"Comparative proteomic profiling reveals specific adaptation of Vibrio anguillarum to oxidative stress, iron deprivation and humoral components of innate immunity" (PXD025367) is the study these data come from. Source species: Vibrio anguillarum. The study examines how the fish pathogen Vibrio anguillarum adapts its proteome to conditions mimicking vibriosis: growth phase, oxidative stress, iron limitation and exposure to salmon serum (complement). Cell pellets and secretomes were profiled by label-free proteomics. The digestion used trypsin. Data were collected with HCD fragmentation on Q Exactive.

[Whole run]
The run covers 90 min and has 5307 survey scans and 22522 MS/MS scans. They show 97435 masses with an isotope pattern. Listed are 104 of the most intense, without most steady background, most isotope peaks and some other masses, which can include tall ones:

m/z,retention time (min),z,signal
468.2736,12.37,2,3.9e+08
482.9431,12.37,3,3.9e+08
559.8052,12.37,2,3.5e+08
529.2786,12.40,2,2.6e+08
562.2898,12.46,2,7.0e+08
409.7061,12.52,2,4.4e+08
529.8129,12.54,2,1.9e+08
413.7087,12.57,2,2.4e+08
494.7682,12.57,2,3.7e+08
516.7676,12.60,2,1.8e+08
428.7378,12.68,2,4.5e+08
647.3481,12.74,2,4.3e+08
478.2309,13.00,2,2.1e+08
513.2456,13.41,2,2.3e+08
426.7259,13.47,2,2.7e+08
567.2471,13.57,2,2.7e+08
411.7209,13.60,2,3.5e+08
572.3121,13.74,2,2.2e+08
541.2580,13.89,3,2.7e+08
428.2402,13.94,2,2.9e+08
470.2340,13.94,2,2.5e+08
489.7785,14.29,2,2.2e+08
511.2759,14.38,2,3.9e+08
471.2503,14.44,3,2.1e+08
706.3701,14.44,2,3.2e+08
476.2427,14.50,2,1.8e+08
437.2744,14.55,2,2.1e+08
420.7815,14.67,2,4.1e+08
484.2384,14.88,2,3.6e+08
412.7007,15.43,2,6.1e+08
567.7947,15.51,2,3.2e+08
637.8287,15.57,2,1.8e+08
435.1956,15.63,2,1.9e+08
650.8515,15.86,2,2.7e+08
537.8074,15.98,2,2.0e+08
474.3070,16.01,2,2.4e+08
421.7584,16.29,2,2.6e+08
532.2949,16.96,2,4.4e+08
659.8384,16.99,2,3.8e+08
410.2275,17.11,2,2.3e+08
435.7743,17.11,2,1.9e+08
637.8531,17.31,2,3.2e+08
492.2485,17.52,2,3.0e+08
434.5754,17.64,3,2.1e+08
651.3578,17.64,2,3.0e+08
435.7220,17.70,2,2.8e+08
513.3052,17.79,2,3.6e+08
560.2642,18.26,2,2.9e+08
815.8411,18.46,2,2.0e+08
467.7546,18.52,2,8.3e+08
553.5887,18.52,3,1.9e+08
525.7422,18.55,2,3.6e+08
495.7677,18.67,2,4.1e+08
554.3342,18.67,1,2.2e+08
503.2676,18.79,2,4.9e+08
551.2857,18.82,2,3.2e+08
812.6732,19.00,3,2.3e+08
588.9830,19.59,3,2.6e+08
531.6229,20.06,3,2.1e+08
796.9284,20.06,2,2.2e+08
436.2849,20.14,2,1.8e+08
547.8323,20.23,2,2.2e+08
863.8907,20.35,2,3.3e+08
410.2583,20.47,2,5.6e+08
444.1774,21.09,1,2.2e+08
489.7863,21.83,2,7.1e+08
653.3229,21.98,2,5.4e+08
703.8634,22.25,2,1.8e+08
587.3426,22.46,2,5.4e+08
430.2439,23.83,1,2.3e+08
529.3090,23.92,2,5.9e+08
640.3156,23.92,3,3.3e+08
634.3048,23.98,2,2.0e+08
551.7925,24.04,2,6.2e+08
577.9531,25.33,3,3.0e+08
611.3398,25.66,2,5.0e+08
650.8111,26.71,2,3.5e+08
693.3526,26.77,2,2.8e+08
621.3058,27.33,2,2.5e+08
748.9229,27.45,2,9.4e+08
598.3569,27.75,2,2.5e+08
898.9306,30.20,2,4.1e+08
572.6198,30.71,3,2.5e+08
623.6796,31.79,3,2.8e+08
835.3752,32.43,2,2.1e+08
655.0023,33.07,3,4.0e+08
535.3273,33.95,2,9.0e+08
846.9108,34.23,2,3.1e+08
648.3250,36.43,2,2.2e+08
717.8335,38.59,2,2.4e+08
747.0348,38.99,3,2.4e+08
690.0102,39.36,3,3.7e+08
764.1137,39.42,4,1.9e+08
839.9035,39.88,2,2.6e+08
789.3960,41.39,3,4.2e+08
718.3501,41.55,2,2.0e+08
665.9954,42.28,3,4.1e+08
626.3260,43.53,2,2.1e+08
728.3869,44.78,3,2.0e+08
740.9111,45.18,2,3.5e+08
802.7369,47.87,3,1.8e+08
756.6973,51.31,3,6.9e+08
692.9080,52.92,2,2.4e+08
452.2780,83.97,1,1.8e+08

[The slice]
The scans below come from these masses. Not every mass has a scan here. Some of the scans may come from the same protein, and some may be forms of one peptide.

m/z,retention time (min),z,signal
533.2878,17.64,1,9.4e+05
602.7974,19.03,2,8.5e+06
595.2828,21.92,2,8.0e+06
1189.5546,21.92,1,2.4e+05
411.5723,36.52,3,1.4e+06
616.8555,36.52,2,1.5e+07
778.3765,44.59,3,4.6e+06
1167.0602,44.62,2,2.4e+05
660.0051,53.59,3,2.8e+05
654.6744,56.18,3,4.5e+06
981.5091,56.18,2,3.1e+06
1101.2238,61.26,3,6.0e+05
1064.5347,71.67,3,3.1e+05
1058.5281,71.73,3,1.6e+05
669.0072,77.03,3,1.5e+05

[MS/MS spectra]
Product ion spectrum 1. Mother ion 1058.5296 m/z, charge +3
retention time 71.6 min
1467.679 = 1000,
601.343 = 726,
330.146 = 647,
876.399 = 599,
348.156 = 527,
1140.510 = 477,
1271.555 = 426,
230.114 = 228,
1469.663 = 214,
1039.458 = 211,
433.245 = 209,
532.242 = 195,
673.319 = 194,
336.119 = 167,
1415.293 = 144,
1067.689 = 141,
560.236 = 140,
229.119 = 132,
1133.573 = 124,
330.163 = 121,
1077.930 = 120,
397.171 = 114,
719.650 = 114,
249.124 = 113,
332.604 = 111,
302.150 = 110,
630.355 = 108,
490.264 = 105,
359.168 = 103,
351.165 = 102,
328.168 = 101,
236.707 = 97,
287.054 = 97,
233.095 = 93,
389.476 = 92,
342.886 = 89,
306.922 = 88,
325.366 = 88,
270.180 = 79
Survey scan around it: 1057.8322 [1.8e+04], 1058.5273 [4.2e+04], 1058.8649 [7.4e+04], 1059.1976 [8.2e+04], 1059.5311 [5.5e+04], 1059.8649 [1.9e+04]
Sequence: ELDGYLLTLDIPSYLPVMTYC[Carbamidomethyl]DNQALR
Confidence: 90%
Protein: oligopeptidase A (EAY07_17180, A0AAW4B094)
Fragment ions:
1467.679 = 1000 (y12+),
601.343 = 726 (y5+),
330.146 = 647 (internal PSY-H2O),
876.399 = 599 (y7+),
348.156 = 527 (internal PSY),
1140.510 = 477 (y9+),
1271.555 = 426 (y10+),
230.114 = 228 (n/a),
1469.663 = 214 (n/a),
1039.458 = 211 (y8+),
433.245 = 209 (n/a),
532.242 = 195 (n/a),
673.319 = 194 (b6-H2O+),
336.119 = 167 (internal DGY),
1415.293 = 144 (n/a),
1067.689 = 141 (n/a),
560.236 = 140 (b5-H2O+),
229.119 = 132 (internal LD),
1133.573 = 124 (b10+),
330.163 = 121 (a3+),
1077.930 = 120 (n/a),
397.171 = 114 (b4-H2O+),
719.650 = 114 (n/a),
249.124 = 113 (n/a),
332.604 = 111 (n/a),
302.150 = 110 (n/a),
630.355 = 108 (n/a),
490.264 = 105 (n/a),
359.168 = 103 (n/a),
351.165 = 102 (n/a),
328.168 = 101 (internal PVM),
236.707 = 97 (n/a),
287.054 = 97 (n/a),
233.095 = 93 (internal MT),
389.476 = 92 (n/a),
342.886 = 89 (n/a),
306.922 = 88 (n/a),
325.366 = 88 (n/a),
270.180 = 79 (n/a)

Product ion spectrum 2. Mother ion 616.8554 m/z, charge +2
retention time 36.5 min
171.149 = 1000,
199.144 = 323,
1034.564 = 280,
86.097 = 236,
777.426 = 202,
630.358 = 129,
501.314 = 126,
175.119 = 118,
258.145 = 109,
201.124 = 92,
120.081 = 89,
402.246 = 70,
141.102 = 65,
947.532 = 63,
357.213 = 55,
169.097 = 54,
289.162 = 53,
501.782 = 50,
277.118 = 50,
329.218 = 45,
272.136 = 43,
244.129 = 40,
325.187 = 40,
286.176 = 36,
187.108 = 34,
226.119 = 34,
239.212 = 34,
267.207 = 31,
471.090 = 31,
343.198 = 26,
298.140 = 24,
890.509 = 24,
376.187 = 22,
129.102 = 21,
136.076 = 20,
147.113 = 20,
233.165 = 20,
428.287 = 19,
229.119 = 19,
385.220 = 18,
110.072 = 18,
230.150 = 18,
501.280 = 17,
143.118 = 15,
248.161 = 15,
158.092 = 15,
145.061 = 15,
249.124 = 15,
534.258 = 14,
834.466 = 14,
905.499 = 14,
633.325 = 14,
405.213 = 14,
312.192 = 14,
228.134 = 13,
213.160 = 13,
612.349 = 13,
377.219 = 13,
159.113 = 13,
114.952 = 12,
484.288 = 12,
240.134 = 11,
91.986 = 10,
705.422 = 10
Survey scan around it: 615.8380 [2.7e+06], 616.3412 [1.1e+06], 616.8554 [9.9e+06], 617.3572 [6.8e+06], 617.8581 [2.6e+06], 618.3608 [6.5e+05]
Sequence: VVSGLFEVLNR
Confidence: 99%
Protein: oligopeptidase A (EAY07_17180, A0AAW4B094)
Fragment ions:
171.149 = 1000 (a2+),
199.144 = 323 (b2+),
1034.564 = 280 (y9+),
86.097 = 236 (immonium L/I),
777.426 = 202 (y6+),
630.358 = 129 (y5+),
501.314 = 126 (y4+),
175.119 = 118 (y1+),
258.145 = 109 (internal SGL),
201.124 = 92 (internal EV-CO),
120.081 = 89 (immonium F),
402.246 = 70 (y3+),
141.102 = 65 (n/a),
947.532 = 63 (y8+),
357.213 = 55 (internal VSGL),
169.097 = 54 (internal VS-H2O),
289.162 = 53 (y2+),
501.782 = 50 (n/a),
277.118 = 50 (internal FE),
329.218 = 45 (n/a),
272.136 = 43 (y2-NH3+),
244.129 = 40 (internal VSG),
325.187 = 40 (b4-H2O+),
286.176 = 36 (b3+),
187.108 = 34 (internal VS),
226.119 = 34 (internal VSG-H2O),
239.212 = 34 (n/a),
267.207 = 31 (n/a),
471.090 = 31 (n/a),
343.198 = 26 (b4+),
298.140 = 24 (n/a),
890.509 = 24 (y7+),
376.187 = 22 (internal FEV),
129.102 = 21 (n/a),
136.076 = 20 (n/a),
147.113 = 20 (n/a),
233.165 = 20 (n/a),
428.287 = 19 (n/a),
229.119 = 19 (internal EV),
385.220 = 18 (y3-NH3+),
110.072 = 18 (n/a),
230.150 = 18 (n/a),
501.280 = 17 (n/a),
143.118 = 15 (n/a),
248.161 = 15 (n/a),
158.092 = 15 (y1-NH3+),
145.061 = 15 (internal SG),
249.124 = 15 (internal FE-CO),
534.258 = 14 (n/a),
834.466 = 14 (n/a),
905.499 = 14 (n/a),
633.325 = 14 (n/a),
405.213 = 14 (internal SGLF),
312.192 = 14 (n/a),
228.134 = 13 (internal LN),
213.160 = 13 (internal VL),
612.349 = 13 (y5-H2O+),
377.219 = 13 (n/a),
159.113 = 13 (internal VS-CO),
114.952 = 12 (n/a),
484.288 = 12 (y4-NH3+),
240.134 = 11 (internal SGL-H2O),
91.986 = 10 (n/a),
705.422 = 10 (n/a)

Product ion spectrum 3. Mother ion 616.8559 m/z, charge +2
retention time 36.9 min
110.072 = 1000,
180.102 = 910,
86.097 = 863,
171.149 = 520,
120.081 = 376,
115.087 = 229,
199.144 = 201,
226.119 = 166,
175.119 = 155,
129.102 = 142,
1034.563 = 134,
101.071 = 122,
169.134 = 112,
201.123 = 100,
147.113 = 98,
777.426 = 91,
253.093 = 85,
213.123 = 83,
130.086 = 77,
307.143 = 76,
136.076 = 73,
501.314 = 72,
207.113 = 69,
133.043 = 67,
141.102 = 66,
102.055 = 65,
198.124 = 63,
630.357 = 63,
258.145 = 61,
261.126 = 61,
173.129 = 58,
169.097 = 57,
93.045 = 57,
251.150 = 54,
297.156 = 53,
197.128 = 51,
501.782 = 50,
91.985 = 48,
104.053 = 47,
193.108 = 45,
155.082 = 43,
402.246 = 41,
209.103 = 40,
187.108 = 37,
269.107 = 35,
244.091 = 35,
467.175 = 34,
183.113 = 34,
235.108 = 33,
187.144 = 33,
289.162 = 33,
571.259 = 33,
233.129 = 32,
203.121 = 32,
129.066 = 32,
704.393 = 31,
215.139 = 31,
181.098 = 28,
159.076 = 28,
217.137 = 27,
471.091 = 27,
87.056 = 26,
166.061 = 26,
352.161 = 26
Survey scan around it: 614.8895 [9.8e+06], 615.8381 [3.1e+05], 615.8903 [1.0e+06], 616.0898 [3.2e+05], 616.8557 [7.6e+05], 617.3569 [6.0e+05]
Same precursor as scan 2 and at about the same time. Recurring here: scan 2's b2+, y1+, y2+, y3+, y4+, y5+, y6+ and y9+.
Sequence: VVSGLFEVLNR
Confidence: 99%
Protein: oligopeptidase A (EAY07_17180, A0AAW4B094)
Fragment ions:
110.072 = 1000 (n/a),
180.102 = 910 (n/a),
86.097 = 863 (immonium L/I),
171.149 = 520 (a2+),
120.081 = 376 (immonium F),
115.087 = 229 (n/a),
199.144 = 201 (b2+),
226.119 = 166 (n/a),
175.119 = 155 (y1+),
129.102 = 142 (n/a),
1034.563 = 134 (y9+),
101.071 = 122 (n/a),
169.134 = 112 (n/a),
201.123 = 100 (n/a),
147.113 = 98 (n/a),
777.426 = 91 (y6+),
253.093 = 85 (n/a),
213.123 = 83 (n/a),
130.086 = 77 (n/a),
307.143 = 76 (n/a),
136.076 = 73 (n/a),
501.314 = 72 (y4+),
207.113 = 69 (n/a),
133.043 = 67 (n/a),
141.102 = 66 (n/a),
102.055 = 65 (immonium E),
198.124 = 63 (n/a),
630.357 = 63 (y5+),
258.145 = 61 (internal SGL),
261.126 = 61 (n/a),
173.129 = 58 (n/a),
169.097 = 57 (n/a),
93.045 = 57 (n/a),
251.150 = 54 (n/a),
297.156 = 53 (n/a),
197.128 = 51 (n/a),
501.782 = 50 (n/a),
91.985 = 48 (n/a),
104.053 = 47 (n/a),
193.108 = 45 (n/a),
155.082 = 43 (n/a),
402.246 = 41 (y3+),
209.103 = 40 (n/a),
187.108 = 37 (n/a),
269.107 = 35 (n/a),
244.091 = 35 (n/a),
467.175 = 34 (n/a),
183.113 = 34 (n/a),
235.108 = 33 (n/a),
187.144 = 33 (n/a),
289.162 = 33 (y2+),
571.259 = 33 (n/a),
233.129 = 32 (n/a),
203.121 = 32 (n/a),
129.066 = 32 (n/a),
704.393 = 31 (n/a),
215.139 = 31 (n/a),
181.098 = 28 (n/a),
159.076 = 28 (n/a),
217.137 = 27 (n/a),
471.091 = 27 (n/a),
87.056 = 26 (immonium N),
166.061 = 26 (n/a),
352.161 = 26 (n/a)

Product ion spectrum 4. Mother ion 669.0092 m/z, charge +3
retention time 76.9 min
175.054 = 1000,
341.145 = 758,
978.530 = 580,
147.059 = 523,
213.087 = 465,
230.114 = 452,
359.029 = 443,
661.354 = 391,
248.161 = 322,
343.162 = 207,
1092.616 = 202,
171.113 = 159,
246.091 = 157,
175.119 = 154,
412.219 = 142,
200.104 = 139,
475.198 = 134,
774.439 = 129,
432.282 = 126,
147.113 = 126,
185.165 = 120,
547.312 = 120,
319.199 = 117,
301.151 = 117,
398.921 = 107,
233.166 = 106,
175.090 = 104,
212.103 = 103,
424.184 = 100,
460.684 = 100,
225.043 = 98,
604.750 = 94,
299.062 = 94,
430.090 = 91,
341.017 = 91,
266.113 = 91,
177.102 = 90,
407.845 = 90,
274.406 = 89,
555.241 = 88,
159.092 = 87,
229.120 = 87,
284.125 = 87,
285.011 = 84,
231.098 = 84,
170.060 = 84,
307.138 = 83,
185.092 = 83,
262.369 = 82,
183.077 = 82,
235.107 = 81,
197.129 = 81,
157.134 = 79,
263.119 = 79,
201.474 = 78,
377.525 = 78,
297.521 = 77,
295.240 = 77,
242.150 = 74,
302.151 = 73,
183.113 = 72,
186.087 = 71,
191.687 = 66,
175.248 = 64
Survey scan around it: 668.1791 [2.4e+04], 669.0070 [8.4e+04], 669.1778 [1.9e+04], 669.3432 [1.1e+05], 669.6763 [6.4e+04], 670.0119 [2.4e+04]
Sequence: [Carbamyl]-MAQTPDQVLGFLNDLATK
Confidence: 90%
Protein: oligopeptidase A (EAY07_17180, A0AAW4B094)
Fragment ions:
175.054 = 1000 (b1+),
341.145 = 758 (internal PDQ),
978.530 = 580 (y9+),
147.059 = 523 (a1+),
213.087 = 465 (n/a),
230.114 = 452 (n/a),
359.029 = 443 (n/a),
661.354 = 391 (y6+),
248.161 = 322 (y2+),
343.162 = 207 (internal DQV),
1092.616 = 202 (n/a),
171.113 = 159 (n/a),
246.091 = 157 (b2+),
175.119 = 154 (n/a),
412.219 = 142 (n/a),
200.104 = 139 (n/a),
475.198 = 134 (b4+),
774.439 = 129 (y7+),
432.282 = 126 (y4+),
147.113 = 126 (y1+),
185.165 = 120 (n/a),
547.312 = 120 (y5+),
319.199 = 117 (y3+),
301.151 = 117 (internal AQT),
398.921 = 107 (n/a),
233.166 = 106 (n/a),
175.090 = 104 (n/a),
212.103 = 103 (n/a),
424.184 = 100 (n/a),
460.684 = 100 (n/a),
225.043 = 98 (n/a),
604.750 = 94 (n/a),
299.062 = 94 (n/a),
430.090 = 91 (n/a),
341.017 = 91 (n/a),
266.113 = 91 (n/a),
177.102 = 90 (n/a),
407.845 = 90 (n/a),
274.406 = 89 (n/a),
555.241 = 88 (n/a),
159.092 = 87 (n/a),
229.120 = 87 (n/a),
284.125 = 87 (n/a),
285.011 = 84 (n/a),
231.098 = 84 (n/a),
170.060 = 84 (n/a),
307.138 = 83 (n/a),
185.092 = 83 (n/a),
262.369 = 82 (n/a),
183.077 = 82 (n/a),
235.107 = 81 (n/a),
197.129 = 81 (n/a),
157.134 = 79 (n/a),
263.119 = 79 (n/a),
201.474 = 78 (n/a),
377.525 = 78 (n/a),
297.521 = 77 (n/a),
295.240 = 77 (n/a),
242.150 = 74 (n/a),
302.151 = 73 (n/a),
183.113 = 72 (n/a),
186.087 = 71 (n/a),
191.687 = 66 (n/a),
175.248 = 64 (n/a)

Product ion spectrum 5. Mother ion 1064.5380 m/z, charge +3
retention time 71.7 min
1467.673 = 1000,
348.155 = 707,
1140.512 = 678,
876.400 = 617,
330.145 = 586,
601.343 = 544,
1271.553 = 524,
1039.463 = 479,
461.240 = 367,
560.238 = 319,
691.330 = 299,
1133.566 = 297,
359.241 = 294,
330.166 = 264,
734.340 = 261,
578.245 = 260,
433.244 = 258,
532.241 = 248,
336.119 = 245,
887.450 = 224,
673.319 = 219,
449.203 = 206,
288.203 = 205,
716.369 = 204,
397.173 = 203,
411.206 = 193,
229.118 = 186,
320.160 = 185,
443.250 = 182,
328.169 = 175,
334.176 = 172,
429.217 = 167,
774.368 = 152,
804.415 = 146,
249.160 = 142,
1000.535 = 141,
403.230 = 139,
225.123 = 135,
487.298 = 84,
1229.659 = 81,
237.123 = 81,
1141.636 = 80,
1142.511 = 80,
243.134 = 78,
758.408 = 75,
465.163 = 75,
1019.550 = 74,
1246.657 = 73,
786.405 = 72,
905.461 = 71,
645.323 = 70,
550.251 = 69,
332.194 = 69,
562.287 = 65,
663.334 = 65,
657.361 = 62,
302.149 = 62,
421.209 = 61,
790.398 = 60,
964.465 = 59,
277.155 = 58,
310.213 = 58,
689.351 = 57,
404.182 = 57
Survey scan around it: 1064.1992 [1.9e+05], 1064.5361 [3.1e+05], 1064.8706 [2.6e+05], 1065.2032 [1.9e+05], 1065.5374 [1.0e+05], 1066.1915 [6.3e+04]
Sequence: ELDGYLLTLDIP[Oxidation]SYLPVMTYC[Carbamidomethyl]DNQALR via the M+2 peak
Confidence: 90%
Protein: oligopeptidase A (EAY07_17180, A0AAW4B094)
Fragment ions:
1467.673 = 1000 (y12+),
348.155 = 707 (n/a),
1140.512 = 678 (y9+),
876.400 = 617 (y7+),
330.145 = 586 (n/a),
601.343 = 544 (y5+),
1271.553 = 524 (y10+),
1039.463 = 479 (y8+),
461.240 = 367 (internal SYLP),
560.238 = 319 (b5-H2O+),
691.330 = 299 (b6+),
1133.566 = 297 (b10+),
359.241 = 294 (y3+),
330.166 = 264 (a3+),
734.340 = 261 (y12++),
578.245 = 260 (b5+),
433.244 = 258 (n/a),
532.241 = 248 (n/a),
336.119 = 245 (internal DGY),
887.450 = 224 (b8-H2O+),
673.319 = 219 (b6-H2O+),
449.203 = 206 (internal LDGY),
288.203 = 205 (y2+),
716.369 = 204 (y6+),
397.173 = 203 (b4-H2O+),
411.206 = 193 (n/a),
229.118 = 186 (internal LD),
320.160 = 185 (n/a),
443.250 = 182 (internal LTLD),
328.169 = 175 (internal PVM),
334.176 = 172 (internal GYL),
429.217 = 167 (internal PVMT),
774.368 = 152 (n/a),
804.415 = 146 (b7+),
249.160 = 142 (internal YL-CO),
1000.535 = 141 (b9-H2O+),
403.230 = 139 (n/a),
225.123 = 135 (b2-H2O+),
487.298 = 84 (y4+),
1229.659 = 81 (n/a),
237.123 = 81 (n/a),
1141.636 = 80 (n/a),
1142.511 = 80 (n/a),
243.134 = 78 (b2+),
758.408 = 75 (n/a),
465.163 = 75 (n/a),
1019.550 = 74 (n/a),
1246.657 = 73 (b11+),
786.405 = 72 (b7-H2O+),
905.461 = 71 (b8+),
645.323 = 70 (n/a),
550.251 = 69 (a5+),
332.194 = 69 (n/a),
562.287 = 65 (n/a),
663.334 = 65 (a6+),
657.361 = 62 (n/a),
302.149 = 62 (n/a),
421.209 = 61 (n/a),
790.398 = 60 (n/a),
964.465 = 59 (n/a),
277.155 = 58 (internal YL),
310.213 = 58 (internal LPV),
689.351 = 57 (n/a),
404.182 = 57 (n/a)

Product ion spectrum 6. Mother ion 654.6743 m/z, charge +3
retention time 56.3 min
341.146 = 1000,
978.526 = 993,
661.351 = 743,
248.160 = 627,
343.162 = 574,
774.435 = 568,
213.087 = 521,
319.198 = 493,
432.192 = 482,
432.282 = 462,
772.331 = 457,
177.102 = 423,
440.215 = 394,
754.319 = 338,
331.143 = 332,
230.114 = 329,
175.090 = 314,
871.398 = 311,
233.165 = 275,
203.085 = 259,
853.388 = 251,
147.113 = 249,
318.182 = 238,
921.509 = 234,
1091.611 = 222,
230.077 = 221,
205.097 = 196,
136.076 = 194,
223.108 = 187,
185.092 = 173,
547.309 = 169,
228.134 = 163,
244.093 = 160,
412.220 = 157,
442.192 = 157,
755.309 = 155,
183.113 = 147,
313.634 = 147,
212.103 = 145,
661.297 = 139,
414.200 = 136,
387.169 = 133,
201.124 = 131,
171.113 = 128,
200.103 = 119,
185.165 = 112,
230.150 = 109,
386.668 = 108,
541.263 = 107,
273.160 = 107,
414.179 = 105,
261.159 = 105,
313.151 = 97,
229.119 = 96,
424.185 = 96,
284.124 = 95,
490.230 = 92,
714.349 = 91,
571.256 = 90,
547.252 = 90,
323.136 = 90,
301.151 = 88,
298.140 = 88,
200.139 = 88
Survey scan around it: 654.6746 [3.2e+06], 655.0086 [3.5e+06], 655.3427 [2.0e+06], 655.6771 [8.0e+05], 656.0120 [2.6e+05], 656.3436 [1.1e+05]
Against scan 4, the neutral mass is about 43.00 Da lighter. Recurring here: scan 4's y1+, y2+, y3+, y4+, y5+, y6+, y7+ and y9+. Shifted by that mass: that scan's b2+ to 203.085, b4+ to 432.192.
Sequence: MAQTPDQVLGFLNDLATK
Confidence: 99%
Protein: oligopeptidase A (EAY07_17180, A0AAW4B094)
Fragment ions:
341.146 = 1000 (internal PDQ),
978.526 = 993 (y9+),
661.351 = 743 (y6+),
248.160 = 627 (y2+),
343.162 = 574 (internal DQV),
774.435 = 568 (y7+),
213.087 = 521 (internal PD),
319.198 = 493 (y3+),
432.192 = 482 (b4+),
432.282 = 462 (y4+),
772.331 = 457 (b7+),
177.102 = 423 (internal GF-CO),
440.215 = 394 (internal PDQV),
754.319 = 338 (b7-H2O+),
331.143 = 332 (b3+),
230.114 = 329 (internal QT),
175.090 = 314 (a2+),
871.398 = 311 (b8+),
233.165 = 275 (internal FL-CO),
203.085 = 259 (b2+),
853.388 = 251 (b8-H2O+),
147.113 = 249 (y1+),
318.182 = 238 (internal LGF),
921.509 = 234 (y8+),
1091.611 = 222 (y10+),
230.077 = 221 (internal ND),
205.097 = 196 (internal GF),
136.076 = 194 (n/a),
223.108 = 187 (n/a),
185.092 = 173 (internal PD-CO),
547.309 = 169 (y5+),
228.134 = 163 (internal QV),
244.093 = 160 (internal DQ),
412.220 = 157 (n/a),
442.192 = 157 (internal QTPD),
755.309 = 155 (b7-NH3+),
183.113 = 147 (n/a),
313.634 = 147 (n/a),
212.103 = 145 (internal QT-H2O),
661.297 = 139 (n/a),
414.200 = 136 (internal NDLA),
387.169 = 133 (n/a),
201.124 = 131 (internal DL-CO),
171.113 = 128 (internal LG),
200.103 = 119 (internal AQ),
185.165 = 112 (n/a),
230.150 = 109 (y2-H2O+),
386.668 = 108 (n/a),
541.263 = 107 (n/a),
273.160 = 107 (n/a),
414.179 = 105 (b4-H2O+),
261.159 = 105 (internal FL),
313.151 = 97 (n/a),
229.119 = 96 (internal DL),
424.185 = 96 (n/a),
284.124 = 95 (n/a),
490.230 = 92 (internal FLND),
714.349 = 91 (n/a),
571.256 = 90 (n/a),
547.252 = 90 (n/a),
323.136 = 90 (n/a),
301.151 = 88 (internal AQT),
298.140 = 88 (n/a),
200.139 = 88 (internal QV-CO)

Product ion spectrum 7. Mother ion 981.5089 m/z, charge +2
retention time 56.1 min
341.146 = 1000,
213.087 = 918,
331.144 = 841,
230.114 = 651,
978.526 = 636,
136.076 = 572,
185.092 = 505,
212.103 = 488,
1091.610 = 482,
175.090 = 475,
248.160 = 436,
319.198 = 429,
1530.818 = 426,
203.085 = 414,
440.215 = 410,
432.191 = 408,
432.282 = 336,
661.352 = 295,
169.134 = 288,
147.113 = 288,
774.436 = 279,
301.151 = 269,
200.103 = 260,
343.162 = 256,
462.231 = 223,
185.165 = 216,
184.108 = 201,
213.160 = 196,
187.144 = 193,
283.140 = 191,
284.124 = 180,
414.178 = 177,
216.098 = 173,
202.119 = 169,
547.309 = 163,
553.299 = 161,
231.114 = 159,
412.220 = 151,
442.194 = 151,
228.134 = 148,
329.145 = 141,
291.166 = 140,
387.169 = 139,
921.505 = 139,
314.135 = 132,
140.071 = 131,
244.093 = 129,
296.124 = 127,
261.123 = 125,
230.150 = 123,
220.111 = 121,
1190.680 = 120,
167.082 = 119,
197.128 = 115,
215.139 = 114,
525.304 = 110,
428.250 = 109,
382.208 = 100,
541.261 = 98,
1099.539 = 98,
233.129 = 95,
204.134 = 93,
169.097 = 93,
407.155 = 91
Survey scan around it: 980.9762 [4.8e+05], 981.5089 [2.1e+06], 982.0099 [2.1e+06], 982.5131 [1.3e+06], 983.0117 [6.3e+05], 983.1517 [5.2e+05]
The same neutral mass as scan 6, at another charge and at about the same time. The peaks in common include that scan's y3+, y4+, y5+, y6+, y7+, y8+, y9+ and y10+.
Sequence: MAQTPDQVLGFLNDLATK
Confidence: 99%
Protein: oligopeptidase A (EAY07_17180, A0AAW4B094)
Fragment ions:
341.146 = 1000 (internal PDQ),
213.087 = 918 (n/a),
331.144 = 841 (b3+),
230.114 = 651 (n/a),
978.526 = 636 (y9+),
136.076 = 572 (n/a),
185.092 = 505 (n/a),
212.103 = 488 (n/a),
1091.610 = 482 (y10+),
175.090 = 475 (a2+),
248.160 = 436 (y2+),
319.198 = 429 (y3+),
1530.818 = 426 (y14+),
203.085 = 414 (b2+),
440.215 = 410 (internal PDQV),
432.191 = 408 (b4+),
432.282 = 336 (y4+),
661.352 = 295 (y6+),
169.134 = 288 (n/a),
147.113 = 288 (y1+),
774.436 = 279 (y7+),
301.151 = 269 (internal AQT),
200.103 = 260 (n/a),
343.162 = 256 (internal DQV),
462.231 = 223 (n/a),
185.165 = 216 (n/a),
184.108 = 201 (n/a),
213.160 = 196 (n/a),
187.144 = 193 (n/a),
283.140 = 191 (internal AQT-H2O),
284.124 = 180 (n/a),
414.178 = 177 (b4-H2O+),
216.098 = 173 (n/a),
202.119 = 169 (n/a),
547.309 = 163 (y5+),
553.299 = 161 (internal PDQVL),
231.114 = 159 (n/a),
412.220 = 151 (n/a),
442.194 = 151 (internal QTPD),
228.134 = 148 (n/a),
329.145 = 141 (n/a),
291.166 = 140 (n/a),
387.169 = 139 (n/a),
921.505 = 139 (y8+),
314.135 = 132 (internal TPD),
140.071 = 131 (n/a),
244.093 = 129 (n/a),
296.124 = 127 (internal TPD-H2O),
261.123 = 125 (n/a),
230.150 = 123 (y2-H2O+),
220.111 = 121 (n/a),
1190.680 = 120 (y11+),
167.082 = 119 (n/a),
197.128 = 115 (n/a),
215.139 = 114 (n/a),
525.304 = 110 (n/a),
428.250 = 109 (n/a),
382.208 = 100 (n/a),
541.261 = 98 (n/a),
1099.539 = 98 (n/a),
233.129 = 95 (n/a),
204.134 = 93 (n/a),
169.097 = 93 (n/a),
407.155 = 91 (n/a)

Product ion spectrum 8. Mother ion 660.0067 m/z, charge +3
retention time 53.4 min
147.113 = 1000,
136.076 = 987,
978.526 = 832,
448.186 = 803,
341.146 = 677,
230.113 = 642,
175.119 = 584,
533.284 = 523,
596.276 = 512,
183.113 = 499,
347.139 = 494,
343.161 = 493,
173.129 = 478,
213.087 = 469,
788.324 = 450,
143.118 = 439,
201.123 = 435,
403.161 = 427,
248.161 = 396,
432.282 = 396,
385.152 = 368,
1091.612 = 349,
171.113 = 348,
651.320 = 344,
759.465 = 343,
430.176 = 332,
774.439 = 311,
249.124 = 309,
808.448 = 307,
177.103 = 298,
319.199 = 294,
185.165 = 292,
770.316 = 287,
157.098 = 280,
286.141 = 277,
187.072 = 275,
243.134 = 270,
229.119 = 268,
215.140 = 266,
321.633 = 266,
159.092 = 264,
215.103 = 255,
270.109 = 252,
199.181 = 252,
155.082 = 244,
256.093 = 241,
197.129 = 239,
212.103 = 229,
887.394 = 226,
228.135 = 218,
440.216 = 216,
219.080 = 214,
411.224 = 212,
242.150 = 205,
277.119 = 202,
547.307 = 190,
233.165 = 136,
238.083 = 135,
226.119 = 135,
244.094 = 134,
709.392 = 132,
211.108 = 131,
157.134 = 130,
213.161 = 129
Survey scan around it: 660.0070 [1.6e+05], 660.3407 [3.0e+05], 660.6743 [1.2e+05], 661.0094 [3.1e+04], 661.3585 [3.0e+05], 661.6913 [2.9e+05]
Relative to scan 7, the neutral mass is about 16.00 Da heavier. The peaks in common include scan 7's y1+, y2+, y3+, y4+, y5+, y7+, y9+ and y10+. Moved by the same mass: scan 7's b2+ to 219.080, b3+ to 347.139, b4+ to 448.186.
Sequence: M[Oxidation]AQTPDQVLGFLNDLATK
Confidence: 99%
Protein: oligopeptidase A (EAY07_17180, A0AAW4B094)
Fragment ions:
147.113 = 1000 (y1+),
136.076 = 987 (n/a),
978.526 = 832 (y9+),
448.186 = 803 (b4+),
341.146 = 677 (internal PDQ),
230.113 = 642 (n/a),
175.119 = 584 (n/a),
533.284 = 523 (n/a),
596.276 = 512 (n/a),
183.113 = 499 (n/a),
347.139 = 494 (b3+),
343.161 = 493 (internal DQV),
173.129 = 478 (n/a),
213.087 = 469 (n/a),
788.324 = 450 (b7+),
143.118 = 439 (n/a),
201.123 = 435 (n/a),
403.161 = 427 (n/a),
248.161 = 396 (y2+),
432.282 = 396 (y4+),
385.152 = 368 (n/a),
1091.612 = 349 (y10+),
171.113 = 348 (n/a),
651.320 = 344 (n/a),
759.465 = 343 (n/a),
430.176 = 332 (b4-H2O+),
774.439 = 311 (y7+),
249.124 = 309 (n/a),
808.448 = 307 (n/a),
177.103 = 298 (n/a),
319.199 = 294 (y3+),
185.165 = 292 (n/a),
770.316 = 287 (b7-H2O+),
157.098 = 280 (n/a),
286.141 = 277 (n/a),
187.072 = 275 (n/a),
243.134 = 270 (n/a),
229.119 = 268 (n/a),
215.140 = 266 (n/a),
321.633 = 266 (n/a),
159.092 = 264 (n/a),
215.103 = 255 (n/a),
270.109 = 252 (n/a),
199.181 = 252 (n/a),
155.082 = 244 (b2-CH4SO+),
256.093 = 241 (n/a),
197.129 = 239 (n/a),
212.103 = 229 (n/a),
887.394 = 226 (b8+),
228.135 = 218 (n/a),
440.216 = 216 (internal PDQV),
219.080 = 214 (b2+),
411.224 = 212 (n/a),
242.150 = 205 (n/a),
277.119 = 202 (n/a),
547.307 = 190 (y5+),
233.165 = 136 (n/a),
238.083 = 135 (n/a),
226.119 = 135 (n/a),
244.094 = 134 (n/a),
709.392 = 132 (n/a),
211.108 = 131 (n/a),
157.134 = 130 (n/a),
213.161 = 129 (n/a)

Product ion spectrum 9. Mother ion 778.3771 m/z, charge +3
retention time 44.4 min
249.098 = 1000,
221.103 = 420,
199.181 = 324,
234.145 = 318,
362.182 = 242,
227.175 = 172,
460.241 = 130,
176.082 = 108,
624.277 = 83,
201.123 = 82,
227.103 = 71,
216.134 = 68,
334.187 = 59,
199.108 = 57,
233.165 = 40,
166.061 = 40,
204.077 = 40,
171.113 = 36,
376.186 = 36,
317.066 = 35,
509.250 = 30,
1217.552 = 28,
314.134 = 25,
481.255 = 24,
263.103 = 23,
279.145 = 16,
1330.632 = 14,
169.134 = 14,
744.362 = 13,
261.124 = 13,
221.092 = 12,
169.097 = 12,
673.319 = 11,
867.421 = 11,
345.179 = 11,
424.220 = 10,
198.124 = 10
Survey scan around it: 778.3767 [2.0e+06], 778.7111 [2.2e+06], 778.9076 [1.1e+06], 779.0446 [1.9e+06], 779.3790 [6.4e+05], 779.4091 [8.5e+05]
Sequence: [Gln->pyro-Glu]-QHLFDISDEELRPYFPESK
Confidence: 90%
Protein: oligopeptidase A (EAY07_17180, A0AAW4B094)
Fragment ions:
249.098 = 1000 (b2+),
221.103 = 420 (a2+),
199.181 = 324 (n/a),
234.145 = 318 (y2+),
362.182 = 242 (b3+),
227.175 = 172 (n/a),
460.241 = 130 (y4+),
176.082 = 108 (n/a),
624.277 = 83 (b5+),
201.123 = 82 (internal IS),
227.103 = 71 (internal PE),
216.134 = 68 (y2-H2O+),
334.187 = 59 (a3+),
199.108 = 57 (internal PE-CO),
233.165 = 40 (n/a),
166.061 = 40 (n/a),
204.077 = 40 (n/a),
171.113 = 36 (n/a),
376.186 = 36 (internal LFD),
317.066 = 35 (n/a),
509.250 = 30 (b4+),
1217.552 = 28 (n/a),
314.134 = 25 (internal PES),
481.255 = 24 (a4+),
263.103 = 23 (internal FD),
279.145 = 16 (n/a),
1330.632 = 14 (n/a),
169.134 = 14 (n/a),
744.362 = 13 (n/a),
261.124 = 13 (internal PY),
221.092 = 12 (n/a),
169.097 = 12 (n/a),
673.319 = 11 (n/a),
867.421 = 11 (y7+),
345.179 = 11 (y3-H2O+),
424.220 = 10 (n/a),
198.124 = 10 (n/a)
Apparently also in the isolation window: IIIGMDVAASEFYK (2+), giving b2+ 227.175, y5+ 673.319, y6+ 744.362, y11+ 1217.552, y12+ 1330.632

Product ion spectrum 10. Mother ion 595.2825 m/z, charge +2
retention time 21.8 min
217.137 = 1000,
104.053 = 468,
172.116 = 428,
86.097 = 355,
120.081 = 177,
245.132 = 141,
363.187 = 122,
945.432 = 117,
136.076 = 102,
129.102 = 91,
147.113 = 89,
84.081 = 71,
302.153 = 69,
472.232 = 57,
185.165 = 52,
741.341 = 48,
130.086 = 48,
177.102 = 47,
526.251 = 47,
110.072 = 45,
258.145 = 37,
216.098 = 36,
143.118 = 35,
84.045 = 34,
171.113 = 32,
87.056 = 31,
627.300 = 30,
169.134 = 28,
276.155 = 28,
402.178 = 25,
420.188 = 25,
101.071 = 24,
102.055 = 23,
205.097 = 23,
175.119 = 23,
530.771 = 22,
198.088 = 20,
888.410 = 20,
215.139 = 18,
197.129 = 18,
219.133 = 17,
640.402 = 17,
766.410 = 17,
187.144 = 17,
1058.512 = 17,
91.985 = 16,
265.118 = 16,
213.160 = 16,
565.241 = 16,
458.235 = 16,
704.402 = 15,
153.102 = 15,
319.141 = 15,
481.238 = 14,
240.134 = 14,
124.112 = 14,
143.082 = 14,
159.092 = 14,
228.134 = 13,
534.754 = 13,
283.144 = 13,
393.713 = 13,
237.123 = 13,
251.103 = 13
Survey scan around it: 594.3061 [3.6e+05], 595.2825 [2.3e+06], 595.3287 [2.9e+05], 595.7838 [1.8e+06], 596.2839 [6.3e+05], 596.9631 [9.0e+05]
Sequence: MLGFNTYSEK
Confidence: 99%
Protein: oligopeptidase A (EAY07_17180, A0AAW4B094)
Fragment ions:
217.137 = 1000 (a2+),
104.053 = 468 (immonium M),
172.116 = 428 (n/a),
86.097 = 355 (immonium L/I),
120.081 = 177 (immonium F),
245.132 = 141 (b2+),
363.187 = 122 (y3+),
945.432 = 117 (y8+),
136.076 = 102 (immonium Y),
129.102 = 91 (y1-H2O+),
147.113 = 89 (y1+),
84.081 = 71 (immonium K-NH3),
302.153 = 69 (b3+),
472.232 = 57 (n/a),
185.165 = 52 (n/a),
741.341 = 48 (y6+),
130.086 = 48 (y1-NH3+),
177.102 = 47 (internal GF-CO),
526.251 = 47 (y4+),
110.072 = 45 (n/a),
258.145 = 37 (y2-H2O+),
216.098 = 36 (internal NT),
143.118 = 35 (internal LG-CO),
84.045 = 34 (immonium E-H2O),
171.113 = 32 (internal LG),
87.056 = 31 (immonium N),
627.300 = 30 (y5+),
169.134 = 28 (n/a),
276.155 = 28 (y2+),
402.178 = 25 (n/a),
420.188 = 25 (internal GFNT),
101.071 = 24 (n/a),
102.055 = 23 (immonium E),
205.097 = 23 (internal GF),
175.119 = 23 (n/a),
530.771 = 22 (n/a),
198.088 = 20 (internal NT-H2O),
888.410 = 20 (y7+),
215.139 = 18 (n/a),
197.129 = 18 (n/a),
219.133 = 17 (n/a),
640.402 = 17 (n/a),
766.410 = 17 (n/a),
187.144 = 17 (n/a),
1058.512 = 17 (y9+),
91.985 = 16 (n/a),
265.118 = 16 (internal TY),
213.160 = 16 (n/a),
565.241 = 16 (n/a),
458.235 = 16 (n/a),
704.402 = 15 (n/a),
153.102 = 15 (n/a),
319.141 = 15 (internal GFN),
481.238 = 14 (n/a),
240.134 = 14 (n/a),
124.112 = 14 (n/a),
143.082 = 14 (n/a),
159.092 = 14 (n/a),
228.134 = 13 (n/a),
534.754 = 13 (n/a),
283.144 = 13 (n/a),
393.713 = 13 (n/a),
237.123 = 13 (internal TY-CO),
251.103 = 13 (internal YS)

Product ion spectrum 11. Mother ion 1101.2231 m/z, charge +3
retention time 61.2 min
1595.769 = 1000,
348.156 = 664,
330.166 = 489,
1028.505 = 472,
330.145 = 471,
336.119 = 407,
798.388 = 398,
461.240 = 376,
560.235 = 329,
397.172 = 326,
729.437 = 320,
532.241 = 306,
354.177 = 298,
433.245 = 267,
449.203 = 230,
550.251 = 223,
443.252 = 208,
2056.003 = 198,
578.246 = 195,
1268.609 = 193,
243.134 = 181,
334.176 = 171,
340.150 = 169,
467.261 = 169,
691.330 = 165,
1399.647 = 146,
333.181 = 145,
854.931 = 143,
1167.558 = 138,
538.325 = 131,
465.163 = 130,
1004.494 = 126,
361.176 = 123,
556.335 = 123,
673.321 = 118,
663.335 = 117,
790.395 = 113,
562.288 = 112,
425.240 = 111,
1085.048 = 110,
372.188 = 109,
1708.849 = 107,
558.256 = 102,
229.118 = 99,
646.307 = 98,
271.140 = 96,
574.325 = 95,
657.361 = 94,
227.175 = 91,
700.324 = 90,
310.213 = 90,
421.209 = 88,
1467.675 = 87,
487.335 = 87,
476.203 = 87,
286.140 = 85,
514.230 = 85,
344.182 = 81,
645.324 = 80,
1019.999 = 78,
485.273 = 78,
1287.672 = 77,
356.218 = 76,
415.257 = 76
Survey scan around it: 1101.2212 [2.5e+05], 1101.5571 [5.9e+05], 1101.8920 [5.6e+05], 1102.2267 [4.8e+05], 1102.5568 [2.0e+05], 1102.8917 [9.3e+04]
Relative to scan 1, the neutral mass is about 128.08 Da heavier. Moved by the same mass: that scan's y5+ to 729.437 (y6+ here), y7+ to 1004.494 (y8+ here), y8+ to 1167.558 (y9+ here), y9+ to 1268.609 (y10+ here), y10+ to 1399.647 (y11+ here).
Sequence: ELDGYLLTLDIPSYLPVMTYC[Carbamidomethyl]DNQALRK
Confidence: 90%
Protein: oligopeptidase A (EAY07_17180, A0AAW4B094)
Fragment ions:
1595.769 = 1000 (y13+),
348.156 = 664 (internal PSY),
330.166 = 489 (a3+),
1028.505 = 472 (y17++),
330.145 = 471 (internal PSY-H2O),
336.119 = 407 (internal DGY),
798.388 = 398 (y13++),
461.240 = 376 (internal IPSY),
560.235 = 329 (b5-H2O+),
397.172 = 326 (b4-H2O+),
729.437 = 320 (y6+),
532.241 = 306 (n/a),
354.177 = 298 (n/a),
433.245 = 267 (n/a),
449.203 = 230 (internal LDGY),
550.251 = 223 (a5+),
443.252 = 208 (internal LTLD),
2056.003 = 198 (y17+),
578.246 = 195 (b5+),
1268.609 = 193 (y10+),
243.134 = 181 (b2+),
334.176 = 171 (internal GYL),
340.150 = 169 (b3-H2O+),
467.261 = 169 (n/a),
691.330 = 165 (b6+),
1399.647 = 146 (y11+),
333.181 = 145 (n/a),
854.931 = 143 (y14++),
1167.558 = 138 (y9+),
538.325 = 131 (n/a),
465.163 = 130 (n/a),
1004.494 = 126 (y8+),
361.176 = 123 (n/a),
556.335 = 123 (n/a),
673.321 = 118 (b6-H2O+),
663.335 = 117 (a6+),
790.395 = 113 (n/a),
562.288 = 112 (n/a),
425.240 = 111 (n/a),
1085.048 = 110 (y18++),
372.188 = 109 (n/a),
1708.849 = 107 (y14+),
558.256 = 102 (n/a),
229.118 = 99 (internal LD),
646.307 = 98 (n/a),
271.140 = 96 (n/a),
574.325 = 95 (n/a),
657.361 = 94 (internal PSYLPV),
227.175 = 91 (internal LL),
700.324 = 90 (y11++),
310.213 = 90 (internal LPV),
421.209 = 88 (n/a),
1467.675 = 87 (n/a),
487.335 = 87 (y4+),
476.203 = 87 (n/a),
286.140 = 85 (internal LDG),
514.230 = 85 (n/a),
344.182 = 81 (n/a),
645.324 = 80 (n/a),
1019.999 = 78 (y17-NH3++),
485.273 = 78 (n/a),
1287.672 = 77 (n/a),
356.218 = 76 (n/a),
415.257 = 76 (n/a)

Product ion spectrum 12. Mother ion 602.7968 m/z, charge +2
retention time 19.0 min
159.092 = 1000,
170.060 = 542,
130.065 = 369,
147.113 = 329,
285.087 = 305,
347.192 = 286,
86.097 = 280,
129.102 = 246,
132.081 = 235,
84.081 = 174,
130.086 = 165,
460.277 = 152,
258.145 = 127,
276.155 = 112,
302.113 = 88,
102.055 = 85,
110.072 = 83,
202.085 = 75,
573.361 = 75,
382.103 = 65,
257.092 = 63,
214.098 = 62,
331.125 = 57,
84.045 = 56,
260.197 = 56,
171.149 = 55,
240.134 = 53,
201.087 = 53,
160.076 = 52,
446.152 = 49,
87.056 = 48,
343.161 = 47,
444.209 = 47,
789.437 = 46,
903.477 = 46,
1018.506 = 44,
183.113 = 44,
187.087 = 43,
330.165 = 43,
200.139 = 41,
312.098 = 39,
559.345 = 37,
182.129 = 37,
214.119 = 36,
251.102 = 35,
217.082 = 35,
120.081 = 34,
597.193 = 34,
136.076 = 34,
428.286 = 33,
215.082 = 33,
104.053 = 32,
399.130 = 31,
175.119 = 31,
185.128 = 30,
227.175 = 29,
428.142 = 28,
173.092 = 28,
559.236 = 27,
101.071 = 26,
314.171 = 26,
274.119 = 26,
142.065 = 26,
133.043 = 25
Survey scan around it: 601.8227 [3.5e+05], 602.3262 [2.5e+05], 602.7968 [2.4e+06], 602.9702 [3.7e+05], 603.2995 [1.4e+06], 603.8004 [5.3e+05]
Sequence: WDNSEIIAEK
Confidence: 99%
Protein: oligopeptidase A (EAY07_17180, A0AAW4B094)
Fragment ions:
159.092 = 1000 (immonium W),
170.060 = 542 (n/a),
130.065 = 369 (n/a),
147.113 = 329 (y1+),
285.087 = 305 (n/a),
347.192 = 286 (y3+),
86.097 = 280 (immonium L/I),
129.102 = 246 (y1-H2O+),
132.081 = 235 (n/a),
84.081 = 174 (immonium K-NH3),
130.086 = 165 (y1-NH3+),
460.277 = 152 (y4+),
258.145 = 127 (y2-H2O+),
276.155 = 112 (y2+),
302.113 = 88 (b2+),
102.055 = 85 (immonium E),
110.072 = 83 (n/a),
202.085 = 75 (n/a),
573.361 = 75 (y5+),
382.103 = 65 (n/a),
257.092 = 63 (n/a),
214.098 = 62 (n/a),
331.125 = 57 (internal NSE),
84.045 = 56 (immonium E-H2O),
260.197 = 56 (n/a),
171.149 = 55 (n/a),
240.134 = 53 (n/a),
201.087 = 53 (internal AE),
160.076 = 52 (n/a),
446.152 = 49 (internal DNSE),
87.056 = 48 (immonium N),
343.161 = 47 (n/a),
444.209 = 47 (internal NSEI),
789.437 = 46 (y7+),
903.477 = 46 (y8+),
1018.506 = 44 (y9+),
183.113 = 44 (n/a),
187.087 = 43 (n/a),
330.165 = 43 (y3-NH3+),
200.139 = 41 (n/a),
312.098 = 39 (n/a),
559.345 = 37 (n/a),
182.129 = 37 (n/a),
214.119 = 36 (n/a),
251.102 = 35 (n/a),
217.082 = 35 (internal SE),
120.081 = 34 (n/a),
597.193 = 34 (n/a),
136.076 = 34 (n/a),
428.286 = 33 (n/a),
215.082 = 33 (n/a),
104.053 = 32 (n/a),
399.130 = 31 (b3-NH3+),
175.119 = 31 (n/a),
185.128 = 30 (internal IA),
227.175 = 29 (internal II),
428.142 = 28 (n/a),
173.092 = 28 (internal AE-CO),
559.236 = 27 (n/a),
101.071 = 26 (n/a),
314.171 = 26 (internal IAE),
274.119 = 26 (a2+),
142.065 = 26 (n/a),
133.043 = 25 (n/a)

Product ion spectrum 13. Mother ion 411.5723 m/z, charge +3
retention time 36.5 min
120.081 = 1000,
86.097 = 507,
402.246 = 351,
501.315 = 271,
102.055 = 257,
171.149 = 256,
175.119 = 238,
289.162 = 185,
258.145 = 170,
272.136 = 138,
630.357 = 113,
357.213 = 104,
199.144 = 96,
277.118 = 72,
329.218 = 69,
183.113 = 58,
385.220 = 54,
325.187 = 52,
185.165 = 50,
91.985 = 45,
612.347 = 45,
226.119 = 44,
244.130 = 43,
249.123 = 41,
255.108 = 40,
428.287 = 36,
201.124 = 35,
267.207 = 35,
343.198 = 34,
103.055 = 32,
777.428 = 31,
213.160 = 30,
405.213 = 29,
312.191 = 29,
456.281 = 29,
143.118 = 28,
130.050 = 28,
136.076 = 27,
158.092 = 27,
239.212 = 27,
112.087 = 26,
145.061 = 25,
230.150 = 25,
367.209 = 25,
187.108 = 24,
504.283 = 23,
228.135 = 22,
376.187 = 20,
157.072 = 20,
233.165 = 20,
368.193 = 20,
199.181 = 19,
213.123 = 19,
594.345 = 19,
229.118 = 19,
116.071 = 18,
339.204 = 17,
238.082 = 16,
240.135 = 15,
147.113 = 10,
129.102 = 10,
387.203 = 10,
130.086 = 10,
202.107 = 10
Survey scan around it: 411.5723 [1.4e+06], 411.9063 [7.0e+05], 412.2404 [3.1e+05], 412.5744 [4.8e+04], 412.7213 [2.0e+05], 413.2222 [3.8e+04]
Same neutral mass as scan 2, in a different charge state and at about the same time. The peaks in common include scan 2's b2+, b4+, y1+, y2+, y3+, y4+, y5+ and y6+.
Sequence: VVSGLFEVLNR
Confidence: 99%
Protein: oligopeptidase A (EAY07_17180, A0AAW4B094)
Fragment ions:
120.081 = 1000 (immonium F),
86.097 = 507 (immonium L/I),
402.246 = 351 (y3+),
501.315 = 271 (y4+),
102.055 = 257 (immonium E),
171.149 = 256 (a2+),
175.119 = 238 (y1+),
289.162 = 185 (y2+),
258.145 = 170 (internal SGL),
272.136 = 138 (y2-NH3+),
630.357 = 113 (y5+),
357.213 = 104 (internal VSGL),
199.144 = 96 (b2+),
277.118 = 72 (internal FE),
329.218 = 69 (n/a),
183.113 = 58 (n/a),
385.220 = 54 (y3-NH3+),
325.187 = 52 (b4-H2O+),
185.165 = 50 (internal VL-CO),
91.985 = 45 (n/a),
612.347 = 45 (y5-H2O+),
226.119 = 44 (internal VSG-H2O),
244.130 = 43 (internal VSG),
249.123 = 41 (internal FE-CO),
255.108 = 40 (n/a),
428.287 = 36 (a5+),
201.124 = 35 (internal EV-CO),
267.207 = 35 (n/a),
343.198 = 34 (b4+),
103.055 = 32 (n/a),
777.428 = 31 (y6+),
213.160 = 30 (internal VL),
405.213 = 29 (internal SGLF),
312.191 = 29 (n/a),
456.281 = 29 (b5+),
143.118 = 28 (n/a),
130.050 = 28 (n/a),
136.076 = 27 (n/a),
158.092 = 27 (y1-NH3+),
239.212 = 27 (n/a),
112.087 = 26 (immonium R-NH3),
145.061 = 25 (internal SG),
230.150 = 25 (n/a),
367.209 = 25 (n/a),
187.108 = 24 (internal VS),
504.283 = 23 (n/a),
228.135 = 22 (internal LN),
376.187 = 20 (internal FEV),
157.072 = 20 (n/a),
233.165 = 20 (n/a),
368.193 = 20 (n/a),
199.181 = 19 (n/a),
213.123 = 19 (n/a),
594.345 = 19 (n/a),
229.118 = 19 (internal EV),
116.071 = 18 (n/a),
339.204 = 17 (n/a),
238.082 = 16 (n/a),
240.135 = 15 (internal SGL-H2O),
147.113 = 10 (n/a),
129.102 = 10 (n/a),
387.203 = 10 (n/a),
130.086 = 10 (n/a),
202.107 = 10 (n/a)

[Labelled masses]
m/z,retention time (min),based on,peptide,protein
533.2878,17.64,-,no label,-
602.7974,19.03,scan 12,WDNSEIIAEK,oligopeptidase A (A0AAW4B094)
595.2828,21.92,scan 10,MLGFNTYSEK,oligopeptidase A (A0AAW4B094)
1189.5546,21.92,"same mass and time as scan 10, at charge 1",MLGFNTYSEK,oligopeptidase A (A0AAW4B094)
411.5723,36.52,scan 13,VVSGLFEVLNR,oligopeptidase A (A0AAW4B094)
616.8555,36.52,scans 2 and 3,VVSGLFEVLNR,oligopeptidase A (A0AAW4B094)
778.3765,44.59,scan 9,[Gln->pyro-Glu]-QHLFDISDEELRPYFPESK,oligopeptidase A (A0AAW4B094)
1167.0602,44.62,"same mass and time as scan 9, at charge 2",[Gln->pyro-Glu]-QHLFDISDEELRPYFPESK,oligopeptidase A (A0AAW4B094)
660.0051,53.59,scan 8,M[Oxidation]AQTPDQVLGFLNDLATK,oligopeptidase A (A0AAW4B094)
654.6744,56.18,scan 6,MAQTPDQVLGFLNDLATK,oligopeptidase A (A0AAW4B094)
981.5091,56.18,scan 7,MAQTPDQVLGFLNDLATK,oligopeptidase A (A0AAW4B094)
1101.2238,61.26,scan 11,ELDGYLLTLDIPSYLPVMTYC[Carbamidomethyl]DNQALRK,oligopeptidase A (A0AAW4B094)
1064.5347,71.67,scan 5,ELDGYLLTLDIP[Oxidation]SYLPVMTYC[Carbamidomethyl]DNQALR via the M+2 peak,oligopeptidase A (A0AAW4B094)
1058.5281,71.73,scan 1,ELDGYLLTLDIPSYLPVMTYC[Carbamidomethyl]DNQALR,oligopeptidase A (A0AAW4B094)
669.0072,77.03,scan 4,[Carbamyl]-MAQTPDQVLGFLNDLATK,oligopeptidase A (A0AAW4B094)

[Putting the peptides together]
- Scans 1, 2, 3, 4, 5, 6, 7, 8, 9, 10, 11, 12 and 13: 7 peptides of oligopeptidase A (EAY07_17180, A0AAW4B094). These scans cover residues 206-233, 253-262, 272-281, 287-304 and 343-372 of its 680 residues.